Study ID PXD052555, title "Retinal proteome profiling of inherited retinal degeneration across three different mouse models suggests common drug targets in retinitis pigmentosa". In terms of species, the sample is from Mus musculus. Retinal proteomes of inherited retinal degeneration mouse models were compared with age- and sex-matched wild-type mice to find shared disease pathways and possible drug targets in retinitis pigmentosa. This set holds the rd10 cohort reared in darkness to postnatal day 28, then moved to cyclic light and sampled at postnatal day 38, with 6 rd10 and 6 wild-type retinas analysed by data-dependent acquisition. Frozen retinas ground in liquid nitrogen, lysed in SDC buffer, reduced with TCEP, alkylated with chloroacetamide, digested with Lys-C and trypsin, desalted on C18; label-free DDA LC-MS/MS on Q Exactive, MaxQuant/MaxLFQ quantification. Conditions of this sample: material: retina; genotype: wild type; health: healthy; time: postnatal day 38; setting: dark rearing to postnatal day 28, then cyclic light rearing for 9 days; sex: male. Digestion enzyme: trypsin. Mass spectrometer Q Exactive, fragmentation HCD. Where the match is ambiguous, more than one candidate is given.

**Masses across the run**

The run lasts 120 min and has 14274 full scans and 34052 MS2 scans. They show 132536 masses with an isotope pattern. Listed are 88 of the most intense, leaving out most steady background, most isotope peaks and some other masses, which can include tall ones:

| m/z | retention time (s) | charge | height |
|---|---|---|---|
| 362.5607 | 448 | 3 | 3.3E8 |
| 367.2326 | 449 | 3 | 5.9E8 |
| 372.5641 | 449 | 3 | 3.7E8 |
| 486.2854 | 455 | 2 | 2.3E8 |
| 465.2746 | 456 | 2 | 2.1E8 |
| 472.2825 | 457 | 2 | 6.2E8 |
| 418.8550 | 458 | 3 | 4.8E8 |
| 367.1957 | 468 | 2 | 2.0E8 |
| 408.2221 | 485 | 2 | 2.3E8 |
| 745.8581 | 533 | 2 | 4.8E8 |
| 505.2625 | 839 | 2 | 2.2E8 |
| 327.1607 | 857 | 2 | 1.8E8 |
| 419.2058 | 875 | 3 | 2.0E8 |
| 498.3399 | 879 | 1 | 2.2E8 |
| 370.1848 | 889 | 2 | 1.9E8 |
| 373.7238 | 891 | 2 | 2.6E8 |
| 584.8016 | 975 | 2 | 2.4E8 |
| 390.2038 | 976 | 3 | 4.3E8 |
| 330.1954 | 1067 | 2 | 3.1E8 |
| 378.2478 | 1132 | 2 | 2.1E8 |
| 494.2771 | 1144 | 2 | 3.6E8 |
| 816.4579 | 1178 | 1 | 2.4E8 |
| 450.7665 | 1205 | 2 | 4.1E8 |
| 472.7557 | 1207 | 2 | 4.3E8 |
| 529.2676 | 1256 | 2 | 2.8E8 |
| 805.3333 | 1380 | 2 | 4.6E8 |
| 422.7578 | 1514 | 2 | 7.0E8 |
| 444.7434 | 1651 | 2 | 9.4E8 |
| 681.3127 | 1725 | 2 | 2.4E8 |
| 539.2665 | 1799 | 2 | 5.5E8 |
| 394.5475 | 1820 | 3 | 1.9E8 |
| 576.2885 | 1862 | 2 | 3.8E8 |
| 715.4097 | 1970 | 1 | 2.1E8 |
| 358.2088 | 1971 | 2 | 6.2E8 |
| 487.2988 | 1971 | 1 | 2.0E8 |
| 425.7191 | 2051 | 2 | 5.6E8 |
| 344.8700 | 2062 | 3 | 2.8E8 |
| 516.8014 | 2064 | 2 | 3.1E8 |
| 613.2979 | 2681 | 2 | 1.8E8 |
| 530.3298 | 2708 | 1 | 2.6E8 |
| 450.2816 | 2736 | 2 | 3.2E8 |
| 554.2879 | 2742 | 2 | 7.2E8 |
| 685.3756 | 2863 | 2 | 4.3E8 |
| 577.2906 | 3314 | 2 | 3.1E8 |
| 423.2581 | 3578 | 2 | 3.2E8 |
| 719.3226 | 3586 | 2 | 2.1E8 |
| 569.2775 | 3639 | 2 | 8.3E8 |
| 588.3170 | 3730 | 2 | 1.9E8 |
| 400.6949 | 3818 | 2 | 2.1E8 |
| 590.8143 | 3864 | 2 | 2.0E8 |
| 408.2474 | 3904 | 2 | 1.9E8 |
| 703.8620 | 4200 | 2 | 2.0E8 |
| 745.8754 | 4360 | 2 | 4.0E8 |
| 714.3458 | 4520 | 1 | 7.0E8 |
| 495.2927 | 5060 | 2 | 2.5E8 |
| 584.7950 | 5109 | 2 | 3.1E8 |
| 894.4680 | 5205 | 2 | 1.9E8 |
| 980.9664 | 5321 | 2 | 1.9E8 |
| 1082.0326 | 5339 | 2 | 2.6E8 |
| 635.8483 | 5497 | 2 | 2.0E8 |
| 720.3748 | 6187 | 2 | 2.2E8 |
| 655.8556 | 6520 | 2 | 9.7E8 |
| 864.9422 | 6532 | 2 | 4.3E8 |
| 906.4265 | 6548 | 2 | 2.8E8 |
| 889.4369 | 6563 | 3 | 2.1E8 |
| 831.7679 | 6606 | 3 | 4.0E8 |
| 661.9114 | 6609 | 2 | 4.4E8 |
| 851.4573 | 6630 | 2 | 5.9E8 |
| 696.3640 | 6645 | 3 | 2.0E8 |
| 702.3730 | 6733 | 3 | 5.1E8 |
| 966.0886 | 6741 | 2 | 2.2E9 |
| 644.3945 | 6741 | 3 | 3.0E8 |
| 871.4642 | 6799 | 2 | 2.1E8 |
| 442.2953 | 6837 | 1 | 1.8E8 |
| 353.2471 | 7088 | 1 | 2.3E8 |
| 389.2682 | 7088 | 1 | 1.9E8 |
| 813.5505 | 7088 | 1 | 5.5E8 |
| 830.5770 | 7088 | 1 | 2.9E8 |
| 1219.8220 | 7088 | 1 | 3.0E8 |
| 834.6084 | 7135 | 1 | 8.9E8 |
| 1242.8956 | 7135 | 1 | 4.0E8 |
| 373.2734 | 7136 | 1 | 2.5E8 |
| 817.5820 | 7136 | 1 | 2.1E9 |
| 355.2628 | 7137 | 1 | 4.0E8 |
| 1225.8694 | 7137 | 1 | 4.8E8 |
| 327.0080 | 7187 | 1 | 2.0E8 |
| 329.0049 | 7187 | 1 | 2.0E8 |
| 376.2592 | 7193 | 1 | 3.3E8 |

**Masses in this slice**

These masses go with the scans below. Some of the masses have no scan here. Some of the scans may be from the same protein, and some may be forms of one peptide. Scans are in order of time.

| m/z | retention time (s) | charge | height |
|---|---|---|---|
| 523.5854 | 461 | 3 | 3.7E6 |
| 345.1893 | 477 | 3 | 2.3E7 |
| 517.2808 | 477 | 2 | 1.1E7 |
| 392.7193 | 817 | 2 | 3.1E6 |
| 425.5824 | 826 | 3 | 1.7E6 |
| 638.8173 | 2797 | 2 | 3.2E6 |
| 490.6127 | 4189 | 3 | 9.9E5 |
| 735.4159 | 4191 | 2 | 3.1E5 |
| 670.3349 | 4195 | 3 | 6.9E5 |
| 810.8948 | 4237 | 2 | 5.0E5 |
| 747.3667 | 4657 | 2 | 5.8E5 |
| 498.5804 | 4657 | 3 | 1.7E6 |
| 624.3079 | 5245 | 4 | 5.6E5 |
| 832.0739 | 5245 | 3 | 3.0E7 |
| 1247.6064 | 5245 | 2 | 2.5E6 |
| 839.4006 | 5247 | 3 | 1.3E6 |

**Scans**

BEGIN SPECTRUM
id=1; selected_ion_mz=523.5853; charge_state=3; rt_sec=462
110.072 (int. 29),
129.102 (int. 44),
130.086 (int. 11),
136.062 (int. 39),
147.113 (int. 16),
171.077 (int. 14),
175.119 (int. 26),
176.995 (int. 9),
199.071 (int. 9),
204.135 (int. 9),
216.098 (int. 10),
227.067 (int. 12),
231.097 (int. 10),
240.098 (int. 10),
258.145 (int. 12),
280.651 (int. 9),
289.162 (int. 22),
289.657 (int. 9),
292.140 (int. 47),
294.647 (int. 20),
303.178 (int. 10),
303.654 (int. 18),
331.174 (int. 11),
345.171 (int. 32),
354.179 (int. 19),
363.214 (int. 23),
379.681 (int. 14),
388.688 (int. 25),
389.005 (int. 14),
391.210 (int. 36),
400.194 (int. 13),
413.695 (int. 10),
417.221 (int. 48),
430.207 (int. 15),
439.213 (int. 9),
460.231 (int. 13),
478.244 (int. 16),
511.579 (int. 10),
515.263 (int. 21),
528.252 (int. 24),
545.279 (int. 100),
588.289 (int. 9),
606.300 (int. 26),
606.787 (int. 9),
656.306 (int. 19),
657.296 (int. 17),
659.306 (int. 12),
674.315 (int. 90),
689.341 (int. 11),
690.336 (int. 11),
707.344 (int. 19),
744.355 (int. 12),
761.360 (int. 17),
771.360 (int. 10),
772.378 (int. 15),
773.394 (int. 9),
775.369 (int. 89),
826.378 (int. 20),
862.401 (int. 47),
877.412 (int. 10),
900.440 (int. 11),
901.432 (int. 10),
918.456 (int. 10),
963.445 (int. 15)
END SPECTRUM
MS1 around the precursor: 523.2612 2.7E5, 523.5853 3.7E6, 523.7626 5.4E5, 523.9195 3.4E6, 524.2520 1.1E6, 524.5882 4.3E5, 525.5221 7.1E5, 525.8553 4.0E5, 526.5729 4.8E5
Peptide: PGHVSQTSTEQQNR
Certainty: 99%
Other contenders: none in contention
From: G-patch domain and KOW motifs-containing protein (Gpkow, Q56A08)
Peaks accounted for: 110.072 imm H, 175.119 y1, 216.098 int(SQ), 231.097 int(TE), 289.162 y2, 292.140 b3, 294.647 b6-H2O++, 303.654 b6++, 345.171 b7-H2O++, 354.179 b7++, 363.214 a4, 388.688 b8-H2O++, 391.210 b4, 400.194 y3-NH3, 417.221 y3, 439.213 b9-H2O++, 460.231 b5-H2O, 478.244 b5, 528.252 y4-NH3, 545.279 y4, 588.289 b6-H2O, 606.300 b6, 656.306 y5-H2O, 657.296 y5-NH3, 674.315 y5, 689.341 b7-H2O, 707.344 b7, 775.369 y6, 862.401 y7, 877.412 b9-H2O, 963.445 y8

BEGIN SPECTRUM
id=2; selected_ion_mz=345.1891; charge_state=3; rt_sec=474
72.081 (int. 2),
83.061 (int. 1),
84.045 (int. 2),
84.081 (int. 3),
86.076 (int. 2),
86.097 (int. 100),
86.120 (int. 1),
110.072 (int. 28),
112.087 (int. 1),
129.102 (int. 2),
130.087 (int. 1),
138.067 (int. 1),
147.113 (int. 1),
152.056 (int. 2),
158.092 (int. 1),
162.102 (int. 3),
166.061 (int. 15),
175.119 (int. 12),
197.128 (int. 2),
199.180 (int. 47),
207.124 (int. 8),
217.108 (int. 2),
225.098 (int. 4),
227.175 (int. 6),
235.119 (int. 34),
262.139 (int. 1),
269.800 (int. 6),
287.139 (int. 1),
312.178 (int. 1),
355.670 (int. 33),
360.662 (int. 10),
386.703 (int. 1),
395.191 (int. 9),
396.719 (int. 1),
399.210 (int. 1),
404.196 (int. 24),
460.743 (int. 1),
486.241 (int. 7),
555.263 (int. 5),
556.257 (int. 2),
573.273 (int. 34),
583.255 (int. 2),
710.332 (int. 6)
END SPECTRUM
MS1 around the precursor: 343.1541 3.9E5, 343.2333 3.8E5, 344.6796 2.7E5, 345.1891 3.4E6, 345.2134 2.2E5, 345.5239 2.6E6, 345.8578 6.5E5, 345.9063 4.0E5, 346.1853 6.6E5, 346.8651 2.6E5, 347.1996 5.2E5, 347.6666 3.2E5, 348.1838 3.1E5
Peptide: LIPHSSSHR
Certainty: 99%
Other contenders: none in contention
From: Gamma-crystallin E (Cryge, Q03740)
Peaks accounted for: 86.097 imm L/I, 110.072 imm H, 112.087 imm R-NH3, 158.092 y1-NH3, 175.119 y1, 199.180 a2, 207.124 int(PH-CO), 225.098 int(HS), 227.175 b2, 235.119 int(PH), 269.800 y7+++, 287.139 y5++, 312.178 y2, 355.670 y6++, 395.191 y7-H2O++, 399.210 y3, 404.196 y7++, 460.743 y8++, 486.241 y4, 555.263 y5-H2O, 573.273 y5, 710.332 y6

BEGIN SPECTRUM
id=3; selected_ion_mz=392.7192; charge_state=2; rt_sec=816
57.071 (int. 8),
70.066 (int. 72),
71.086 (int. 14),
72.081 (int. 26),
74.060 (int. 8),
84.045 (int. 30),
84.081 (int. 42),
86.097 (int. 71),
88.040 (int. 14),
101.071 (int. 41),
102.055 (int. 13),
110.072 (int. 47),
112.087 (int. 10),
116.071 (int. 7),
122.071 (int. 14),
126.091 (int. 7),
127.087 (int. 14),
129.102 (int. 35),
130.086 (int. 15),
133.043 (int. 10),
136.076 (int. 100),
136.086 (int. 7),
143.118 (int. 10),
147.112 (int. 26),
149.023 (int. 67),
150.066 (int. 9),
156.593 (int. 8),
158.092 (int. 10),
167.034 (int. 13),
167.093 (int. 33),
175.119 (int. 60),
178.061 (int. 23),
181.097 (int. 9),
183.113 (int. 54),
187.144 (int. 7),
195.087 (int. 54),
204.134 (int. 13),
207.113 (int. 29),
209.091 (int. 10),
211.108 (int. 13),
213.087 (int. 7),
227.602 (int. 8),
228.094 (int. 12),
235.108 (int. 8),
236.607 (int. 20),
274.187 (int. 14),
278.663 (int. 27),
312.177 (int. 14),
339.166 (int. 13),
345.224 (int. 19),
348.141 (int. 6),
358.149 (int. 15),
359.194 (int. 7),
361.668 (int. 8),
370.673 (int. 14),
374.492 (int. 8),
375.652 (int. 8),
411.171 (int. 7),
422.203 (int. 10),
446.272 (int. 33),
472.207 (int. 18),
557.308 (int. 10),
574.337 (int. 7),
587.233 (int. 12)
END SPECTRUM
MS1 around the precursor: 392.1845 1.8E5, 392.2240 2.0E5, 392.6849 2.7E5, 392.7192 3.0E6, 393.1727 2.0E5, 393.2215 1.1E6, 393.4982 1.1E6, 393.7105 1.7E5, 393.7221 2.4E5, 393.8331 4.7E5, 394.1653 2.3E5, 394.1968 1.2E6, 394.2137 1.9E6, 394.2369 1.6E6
Peptide: SPPGTAVR
Certainty: 98%
Other contenders: none in contention
From: Serine/threonine-protein phosphatase 6 regulatory ankyrin repeat subunit B (Ankrd44, B2RXR6)
Peaks accounted for: 70.066 imm P, 72.081 imm V, 74.060 imm T, 112.087 imm R-NH3, 158.092 y1-NH3, 175.119 y1, 274.187 y2, 339.166 b4, 345.224 y3, 422.203 b5-H2O, 446.272 y4

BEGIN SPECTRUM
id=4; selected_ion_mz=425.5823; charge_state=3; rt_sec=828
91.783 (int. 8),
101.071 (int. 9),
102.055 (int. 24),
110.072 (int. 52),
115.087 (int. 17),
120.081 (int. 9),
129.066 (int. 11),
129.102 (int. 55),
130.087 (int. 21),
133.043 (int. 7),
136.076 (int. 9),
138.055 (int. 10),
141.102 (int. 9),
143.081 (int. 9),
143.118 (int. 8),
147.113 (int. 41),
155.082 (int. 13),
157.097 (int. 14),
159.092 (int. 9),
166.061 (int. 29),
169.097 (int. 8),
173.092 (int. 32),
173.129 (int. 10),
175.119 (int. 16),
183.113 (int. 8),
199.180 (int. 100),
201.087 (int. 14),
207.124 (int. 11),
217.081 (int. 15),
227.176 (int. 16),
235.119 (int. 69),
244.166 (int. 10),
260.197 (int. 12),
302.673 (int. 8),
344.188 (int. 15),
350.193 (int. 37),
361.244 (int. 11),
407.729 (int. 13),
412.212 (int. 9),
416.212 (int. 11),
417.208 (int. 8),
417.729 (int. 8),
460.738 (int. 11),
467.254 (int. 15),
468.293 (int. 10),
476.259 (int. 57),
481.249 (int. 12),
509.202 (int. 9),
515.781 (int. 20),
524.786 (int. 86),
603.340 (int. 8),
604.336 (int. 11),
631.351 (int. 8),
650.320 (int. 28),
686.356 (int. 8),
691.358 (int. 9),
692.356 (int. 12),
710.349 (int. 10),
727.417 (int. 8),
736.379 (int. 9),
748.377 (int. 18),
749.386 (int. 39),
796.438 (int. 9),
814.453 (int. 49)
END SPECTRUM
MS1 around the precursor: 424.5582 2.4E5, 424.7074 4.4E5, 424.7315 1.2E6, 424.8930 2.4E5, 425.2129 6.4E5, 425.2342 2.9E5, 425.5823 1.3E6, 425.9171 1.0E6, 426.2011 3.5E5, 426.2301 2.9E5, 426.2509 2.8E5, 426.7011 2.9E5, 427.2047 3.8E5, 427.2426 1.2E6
Against scan 2, this peptide measures about 241.18 Da heavier. The peaks in common include scan 2's b2. Moved by the same mass, divided by the ion's charge: that scan's y4 to 727.417 (y6 here), y5 to 814.453 (y7 here), y5++ to 407.729 (y7++ here), y6++ to 476.259 (y8++ here), y7++ to 524.786 (y9++ here).
Peptide: LIPHSSSHRIK
Certainty: 99%
Other contenders: none in contention
From: Gamma-crystallin E (Cryge, Q03740)
Peaks accounted for: 110.072 imm H, 129.102 y1-H2O, 130.087 y1-NH3, 147.113 y1, 199.180 a2, 207.124 int(PH-CO), 227.176 b2, 235.119 int(PH), 260.197 y2, 350.193 y9+++, 407.729 y7++, 467.254 y8-H2O++, 476.259 y8++, 515.781 y9-H2O++, 524.786 y9++, 727.417 y6, 796.438 y7-H2O, 814.453 y7

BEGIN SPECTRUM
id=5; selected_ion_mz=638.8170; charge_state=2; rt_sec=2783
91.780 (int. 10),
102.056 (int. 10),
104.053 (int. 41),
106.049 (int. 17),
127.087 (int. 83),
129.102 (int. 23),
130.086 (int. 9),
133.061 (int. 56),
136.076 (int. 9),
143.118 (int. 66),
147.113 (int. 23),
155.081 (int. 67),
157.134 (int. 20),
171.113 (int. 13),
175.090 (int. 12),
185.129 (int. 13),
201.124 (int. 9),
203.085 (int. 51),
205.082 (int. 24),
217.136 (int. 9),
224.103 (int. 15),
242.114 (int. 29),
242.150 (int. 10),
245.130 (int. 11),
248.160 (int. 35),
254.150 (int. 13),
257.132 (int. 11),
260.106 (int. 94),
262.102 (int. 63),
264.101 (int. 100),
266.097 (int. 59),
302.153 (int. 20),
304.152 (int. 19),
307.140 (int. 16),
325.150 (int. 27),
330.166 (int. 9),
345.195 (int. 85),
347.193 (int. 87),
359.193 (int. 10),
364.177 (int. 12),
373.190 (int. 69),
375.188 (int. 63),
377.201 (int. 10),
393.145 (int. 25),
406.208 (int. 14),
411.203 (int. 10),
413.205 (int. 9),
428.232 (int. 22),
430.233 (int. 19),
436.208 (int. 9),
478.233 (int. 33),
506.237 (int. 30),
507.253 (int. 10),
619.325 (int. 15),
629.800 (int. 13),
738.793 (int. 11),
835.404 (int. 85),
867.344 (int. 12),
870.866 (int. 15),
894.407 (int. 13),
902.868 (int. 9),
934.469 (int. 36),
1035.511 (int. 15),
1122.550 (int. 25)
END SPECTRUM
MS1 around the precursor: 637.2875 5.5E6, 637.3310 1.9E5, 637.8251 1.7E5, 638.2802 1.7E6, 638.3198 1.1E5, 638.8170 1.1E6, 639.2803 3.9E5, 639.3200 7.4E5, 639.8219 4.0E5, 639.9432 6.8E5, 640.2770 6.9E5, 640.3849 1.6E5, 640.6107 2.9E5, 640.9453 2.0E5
Peptide: GPSTVTDLEETK
Certainty: 99%
Other contenders: none in contention
From: AP-2 complex subunit alpha-2 (Ap2a2, P17427)
Peaks accounted for: 102.056 imm E, 127.087 a2, 129.102 y1-H2O, 130.086 y1-NH3, 147.113 y1, 155.081 b2, 224.103 b3-H2O, 242.114 b3, 248.160 y2, 325.150 b4-H2O, 330.166 int(TDL), 359.193 y3-H2O, 377.201 y3, 506.237 y4, 619.325 y5, 629.800 precursor-H2O++, 835.404 y7, 934.469 y8, 1035.511 y9, 1122.550 y10

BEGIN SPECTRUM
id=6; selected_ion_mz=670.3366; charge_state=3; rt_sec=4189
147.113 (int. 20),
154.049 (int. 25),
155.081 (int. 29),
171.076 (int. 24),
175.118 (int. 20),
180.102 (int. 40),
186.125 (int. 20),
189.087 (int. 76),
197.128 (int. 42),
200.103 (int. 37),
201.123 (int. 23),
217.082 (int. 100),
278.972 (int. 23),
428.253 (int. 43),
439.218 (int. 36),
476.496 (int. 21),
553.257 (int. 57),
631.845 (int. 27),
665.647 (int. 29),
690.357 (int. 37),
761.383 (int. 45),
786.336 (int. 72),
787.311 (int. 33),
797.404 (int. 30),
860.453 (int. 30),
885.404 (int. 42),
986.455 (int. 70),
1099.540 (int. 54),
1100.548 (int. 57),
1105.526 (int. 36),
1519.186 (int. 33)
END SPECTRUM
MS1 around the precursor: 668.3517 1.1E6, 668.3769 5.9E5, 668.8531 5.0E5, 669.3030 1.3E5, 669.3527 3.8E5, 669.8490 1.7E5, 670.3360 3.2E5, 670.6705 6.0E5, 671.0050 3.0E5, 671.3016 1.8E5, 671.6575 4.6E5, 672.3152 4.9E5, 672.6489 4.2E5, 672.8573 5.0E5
Peptide: SEAQGPVQILTVGQSDHDK
Certainty: 90%
Other contenders: none in contention
From: Tubby protein (Tub, P50586)
Peaks accounted for: 147.113 y1, 155.081 int(GP), 189.087 a2, 197.128 int(PV), 200.103 y3++, 201.123 int(TV), 217.082 b2, 786.336 y7, 885.404 y8, 986.455 y9, 1099.540 y10, 1100.548 y10 isotope

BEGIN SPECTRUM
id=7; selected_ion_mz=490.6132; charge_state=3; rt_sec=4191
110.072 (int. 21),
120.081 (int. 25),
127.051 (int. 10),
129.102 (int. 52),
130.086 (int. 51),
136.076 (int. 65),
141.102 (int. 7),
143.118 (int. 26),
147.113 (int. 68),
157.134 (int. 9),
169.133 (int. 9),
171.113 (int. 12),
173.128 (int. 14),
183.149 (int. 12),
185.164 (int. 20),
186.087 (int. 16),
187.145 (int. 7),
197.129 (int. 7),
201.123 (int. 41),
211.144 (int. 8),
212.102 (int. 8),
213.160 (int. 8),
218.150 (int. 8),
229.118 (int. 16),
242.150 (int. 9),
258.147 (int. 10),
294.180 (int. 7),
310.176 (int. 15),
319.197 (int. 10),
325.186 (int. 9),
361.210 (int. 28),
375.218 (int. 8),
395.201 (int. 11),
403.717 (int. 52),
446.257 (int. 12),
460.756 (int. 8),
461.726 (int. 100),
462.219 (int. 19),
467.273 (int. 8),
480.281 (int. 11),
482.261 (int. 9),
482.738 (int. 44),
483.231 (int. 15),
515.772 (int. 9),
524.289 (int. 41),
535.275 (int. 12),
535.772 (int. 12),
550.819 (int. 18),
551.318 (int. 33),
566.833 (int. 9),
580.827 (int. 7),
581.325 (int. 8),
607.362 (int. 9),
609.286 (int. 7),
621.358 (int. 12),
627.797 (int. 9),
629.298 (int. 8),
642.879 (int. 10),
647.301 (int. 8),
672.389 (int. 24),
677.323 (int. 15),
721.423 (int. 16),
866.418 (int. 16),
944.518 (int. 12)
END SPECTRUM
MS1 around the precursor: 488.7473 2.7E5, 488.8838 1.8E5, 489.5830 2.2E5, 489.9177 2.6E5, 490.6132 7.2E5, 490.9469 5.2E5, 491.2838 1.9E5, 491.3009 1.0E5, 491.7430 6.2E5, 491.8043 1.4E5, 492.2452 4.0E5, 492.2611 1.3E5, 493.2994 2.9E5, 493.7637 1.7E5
Peptide: DLLRNHGIAGLYK
Certainty: 99%
Other contenders: none in contention
From: Mitochondrial glutamate carrier 1 (Slc25a22, Q9D6M3)
Peaks accounted for: 110.072 imm H, 129.102 y1-H2O, 130.086 y1-NH3, 136.076 imm Y, 143.118 int(GI-CO), 147.113 y1, 171.113 int(GI), 201.123 a2, 229.118 b2, 242.150 int(GIA), 310.176 y2, 395.201 b7-NH3++, 403.717 b7++, 480.281 y4, 515.772 b10-NH3++, 524.289 b10++, 551.318 y5, 580.827 b11++, 581.325 b11++ isotope, 621.358 y11++, 721.423 y7

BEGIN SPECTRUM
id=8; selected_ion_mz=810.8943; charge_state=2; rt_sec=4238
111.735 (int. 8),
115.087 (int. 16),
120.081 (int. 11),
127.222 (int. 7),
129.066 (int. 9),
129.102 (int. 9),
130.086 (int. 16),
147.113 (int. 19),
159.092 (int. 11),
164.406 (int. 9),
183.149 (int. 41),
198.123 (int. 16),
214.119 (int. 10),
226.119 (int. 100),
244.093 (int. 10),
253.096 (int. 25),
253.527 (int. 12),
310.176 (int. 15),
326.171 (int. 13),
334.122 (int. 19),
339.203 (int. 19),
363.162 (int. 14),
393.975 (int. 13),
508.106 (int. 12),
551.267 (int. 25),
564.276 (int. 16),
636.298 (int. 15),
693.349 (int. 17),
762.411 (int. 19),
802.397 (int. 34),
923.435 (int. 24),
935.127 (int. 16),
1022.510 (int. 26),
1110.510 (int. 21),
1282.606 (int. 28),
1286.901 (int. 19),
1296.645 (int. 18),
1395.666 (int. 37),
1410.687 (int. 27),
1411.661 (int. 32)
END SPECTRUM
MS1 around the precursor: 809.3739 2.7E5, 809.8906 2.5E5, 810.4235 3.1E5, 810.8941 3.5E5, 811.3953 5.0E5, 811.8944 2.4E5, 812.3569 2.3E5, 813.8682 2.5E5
Peptide: PQLEMVTEAATDTSK
Certainty: 99%
Other contenders: none in contention
From: Lon protease homolog, mitochondrial (Lonp1, Q8CGK3)
Peaks accounted for: 129.102 y1-H2O, 130.086 y1-NH3, 147.113 y1, 198.123 a2, 226.119 b2, 339.203 b3, 551.267 y5, 693.349 y7, 923.435 y9, 1022.510 y10, 1395.666 y13

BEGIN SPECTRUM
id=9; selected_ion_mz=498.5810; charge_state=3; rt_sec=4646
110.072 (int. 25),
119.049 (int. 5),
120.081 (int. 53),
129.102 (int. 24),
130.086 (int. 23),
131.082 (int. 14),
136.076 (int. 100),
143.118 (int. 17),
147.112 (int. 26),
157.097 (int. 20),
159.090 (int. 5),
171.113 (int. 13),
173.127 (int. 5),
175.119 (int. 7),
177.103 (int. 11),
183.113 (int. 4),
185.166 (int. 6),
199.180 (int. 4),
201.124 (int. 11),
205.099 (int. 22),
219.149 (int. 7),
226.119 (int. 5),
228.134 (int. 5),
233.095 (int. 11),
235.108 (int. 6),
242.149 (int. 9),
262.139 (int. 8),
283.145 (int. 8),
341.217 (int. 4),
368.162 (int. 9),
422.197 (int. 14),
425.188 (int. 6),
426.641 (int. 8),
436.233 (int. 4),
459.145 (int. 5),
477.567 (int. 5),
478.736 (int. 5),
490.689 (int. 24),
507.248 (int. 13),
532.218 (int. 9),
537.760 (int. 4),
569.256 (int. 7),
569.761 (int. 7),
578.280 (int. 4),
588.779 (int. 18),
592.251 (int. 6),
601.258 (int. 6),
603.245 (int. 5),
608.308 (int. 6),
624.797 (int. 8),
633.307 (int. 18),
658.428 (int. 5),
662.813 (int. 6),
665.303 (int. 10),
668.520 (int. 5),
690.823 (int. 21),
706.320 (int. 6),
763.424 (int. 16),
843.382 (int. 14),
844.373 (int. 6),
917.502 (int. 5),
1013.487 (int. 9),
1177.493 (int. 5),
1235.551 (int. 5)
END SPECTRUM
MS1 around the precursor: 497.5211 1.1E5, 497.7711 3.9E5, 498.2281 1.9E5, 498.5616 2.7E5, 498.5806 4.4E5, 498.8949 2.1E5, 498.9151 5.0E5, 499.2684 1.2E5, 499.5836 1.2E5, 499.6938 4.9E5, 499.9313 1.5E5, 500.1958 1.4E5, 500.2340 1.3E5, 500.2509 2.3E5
Peptide: LGFYGLHESDLDK
Certainty: 99%
Other contenders: none in contention
From: 2-oxoglutarate dehydrogenase complex component E1 (Ogdh, Q60597)
Peaks accounted for: 110.072 imm H, 120.081 imm F, 129.102 y1-H2O, 130.086 y1-NH3, 136.076 imm Y, 143.118 a2, 147.112 y1, 171.113 b2, 177.103 int(GF-CO), 205.099 int(GF), 262.139 y2, 368.162 int(GFY), 422.197 y7++, 478.736 y8++, 507.248 y9++, 588.779 y10++, 665.303 b12-H2O++, 690.823 y12++, 706.320 y6, 843.382 y7, 1013.487 y9

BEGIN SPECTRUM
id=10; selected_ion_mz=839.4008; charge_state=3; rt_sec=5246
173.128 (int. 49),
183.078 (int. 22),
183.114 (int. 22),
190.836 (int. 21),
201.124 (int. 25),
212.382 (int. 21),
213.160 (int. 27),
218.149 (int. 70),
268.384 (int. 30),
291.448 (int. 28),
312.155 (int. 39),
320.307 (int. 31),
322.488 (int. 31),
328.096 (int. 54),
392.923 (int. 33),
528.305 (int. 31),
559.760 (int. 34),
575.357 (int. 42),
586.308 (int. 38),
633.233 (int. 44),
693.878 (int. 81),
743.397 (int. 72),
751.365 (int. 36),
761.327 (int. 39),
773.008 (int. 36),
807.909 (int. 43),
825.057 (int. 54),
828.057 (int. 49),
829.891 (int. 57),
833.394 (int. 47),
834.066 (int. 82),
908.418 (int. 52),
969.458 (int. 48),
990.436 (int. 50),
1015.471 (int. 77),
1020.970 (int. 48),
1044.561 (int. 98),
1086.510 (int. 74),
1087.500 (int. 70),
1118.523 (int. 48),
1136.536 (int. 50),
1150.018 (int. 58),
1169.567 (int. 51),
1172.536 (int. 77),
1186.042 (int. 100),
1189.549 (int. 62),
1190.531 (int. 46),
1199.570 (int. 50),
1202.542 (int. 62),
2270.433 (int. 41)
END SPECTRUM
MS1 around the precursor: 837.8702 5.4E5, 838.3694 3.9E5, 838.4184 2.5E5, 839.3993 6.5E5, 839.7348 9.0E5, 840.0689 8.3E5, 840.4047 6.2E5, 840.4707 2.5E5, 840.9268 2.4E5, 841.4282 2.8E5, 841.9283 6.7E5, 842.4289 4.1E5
Peptide: LSELDDRADALQAGASQFETSAAK, carrying a sodium ion in place of a proton (+21.982 Da) at an undetermined site
Certainty: 40%
Other contenders: none in contention
From: Vesicle-associated membrane protein 2 (Vamp2, P63044) (or a close relative), if the peptide is right
Peaks accounted for: 173.128 a2, 183.114 b2-H2O, 201.124 b2, 218.149 y2, 312.155 b3-H2O, 559.760 y11++, 751.365 y15++, 833.394 precursor-H2O+++, 990.436 y9, 1015.471 b9, 1086.510 b10, 1118.523 y11, 1150.018 b22++, 1172.536 y12-NH3, 1189.549 y12, 1199.570 b11

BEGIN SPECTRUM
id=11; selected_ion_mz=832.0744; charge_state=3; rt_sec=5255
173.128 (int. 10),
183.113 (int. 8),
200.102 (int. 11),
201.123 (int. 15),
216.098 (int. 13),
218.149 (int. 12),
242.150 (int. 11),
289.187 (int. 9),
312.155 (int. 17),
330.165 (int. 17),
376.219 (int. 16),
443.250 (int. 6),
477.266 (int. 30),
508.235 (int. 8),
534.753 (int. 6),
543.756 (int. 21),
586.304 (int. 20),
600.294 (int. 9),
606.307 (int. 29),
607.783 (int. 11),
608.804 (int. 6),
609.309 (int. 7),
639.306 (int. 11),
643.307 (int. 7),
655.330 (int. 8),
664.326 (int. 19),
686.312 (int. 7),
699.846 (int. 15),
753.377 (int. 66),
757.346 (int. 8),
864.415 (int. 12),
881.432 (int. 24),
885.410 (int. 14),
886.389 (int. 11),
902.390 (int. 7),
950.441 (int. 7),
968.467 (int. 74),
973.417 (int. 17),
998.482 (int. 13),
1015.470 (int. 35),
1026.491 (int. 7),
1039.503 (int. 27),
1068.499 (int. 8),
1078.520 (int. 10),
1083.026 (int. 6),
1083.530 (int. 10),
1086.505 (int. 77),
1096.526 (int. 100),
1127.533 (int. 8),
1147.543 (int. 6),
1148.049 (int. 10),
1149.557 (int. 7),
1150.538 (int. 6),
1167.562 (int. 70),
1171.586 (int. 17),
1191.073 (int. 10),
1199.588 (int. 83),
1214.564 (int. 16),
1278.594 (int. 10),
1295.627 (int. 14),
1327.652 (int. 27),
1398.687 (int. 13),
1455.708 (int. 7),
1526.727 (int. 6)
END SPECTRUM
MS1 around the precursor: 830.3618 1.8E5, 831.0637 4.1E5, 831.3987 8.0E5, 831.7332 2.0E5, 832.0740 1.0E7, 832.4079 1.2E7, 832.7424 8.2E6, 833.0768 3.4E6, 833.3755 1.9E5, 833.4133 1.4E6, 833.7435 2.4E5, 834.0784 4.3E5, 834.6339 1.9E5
Peptide: LSELDDRADALQAGASQFETSAAK
Certainty: 99%
Other contenders: none in contention
From: Vesicle-associated membrane protein 2 (Vamp2, P63044) (or a close relative)
Peaks accounted for: 173.128 a2, 183.113 b2-H2O, 200.102 int(QA), 201.123 b2, 216.098 int(SQ), 218.149 y2, 242.150 int(LQ), 289.187 y3, 312.155 b3-H2O, 330.165 b3, 376.219 y4, 443.250 b4, 477.266 y5, 508.235 b9++, 534.753 b10-H2O++, 543.756 b10++, 600.294 b11++, 606.307 y6, 639.306 y13-H2O++, 664.326 b12++, 699.846 b13++, 753.377 y7, 864.415 y8-NH3, 881.432 y8, 968.467 y9, 1015.470 b9, 1026.491 y20++, 1039.503 y10, 1068.499 b10-H2O, 1078.520 y11-H2O, 1083.026 y21++, 1083.530 y21++ isotope, 1086.505 b10, 1096.526 y11, 1147.543 y22++, 1148.049 y22++ isotope, 1149.557 y12-H2O, 1150.538 y12-NH3, 1167.562 y12, 1171.586 a11, 1191.073 y23++, 1199.588 b11, 1278.594 y13-NH3, 1295.627 y13, 1327.652 b12, 1398.687 b13, 1455.708 b14

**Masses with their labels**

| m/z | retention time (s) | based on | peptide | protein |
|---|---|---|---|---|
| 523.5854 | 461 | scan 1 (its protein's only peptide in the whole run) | PGHVSQTSTEQQNR | Gpkow (rests on one peptide) |
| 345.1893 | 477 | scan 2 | LIPHSSSHR | Cryge |
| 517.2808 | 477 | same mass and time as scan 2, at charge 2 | LIPHSSSHR | Cryge |
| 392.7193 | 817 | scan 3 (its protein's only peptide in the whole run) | SPPGTAVR | Ankrd44 (rests on one peptide) |
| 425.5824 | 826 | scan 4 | LIPHSSSHRIK | Cryge |
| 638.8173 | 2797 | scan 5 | GPSTVTDLEETK | Ap2a2 |
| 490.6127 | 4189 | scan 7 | DLLRNHGIAGLYK | Slc25a22 |
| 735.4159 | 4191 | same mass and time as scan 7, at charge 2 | DLLRNHGIAGLYK | Slc25a22 |
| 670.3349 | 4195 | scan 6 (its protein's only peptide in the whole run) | SEAQGPVQILTVGQSDHDK | Tub (rests on one peptide) |
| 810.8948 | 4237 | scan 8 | PQLEMVTEAATDTSK | Lonp1 |
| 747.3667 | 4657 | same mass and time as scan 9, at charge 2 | LGFYGLHESDLDK | Ogdh |
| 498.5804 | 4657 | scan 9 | LGFYGLHESDLDK | Ogdh |
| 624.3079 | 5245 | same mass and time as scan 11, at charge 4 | LSELDDRADALQAGASQFETSAAK | Vamp2 (or a close relative) |
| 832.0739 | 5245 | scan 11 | LSELDDRADALQAGASQFETSAAK | Vamp2 (or a close relative) |
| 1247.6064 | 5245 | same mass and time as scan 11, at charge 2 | LSELDDRADALQAGASQFETSAAK | Vamp2 (or a close relative) |
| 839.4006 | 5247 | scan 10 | LSELDDRADALQAGASQFETSAAK and a sodium ion in place of a proton (+21.982 Da), position not fixed by the fragments (only a guess) | Vamp2 (or a close relative), if the peptide is right |

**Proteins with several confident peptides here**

- Scans 2 and 4: 2 peptides of Gamma-crystallin E (Cryge, Q03740). These scans cover residues 81-91 of its 174 residues.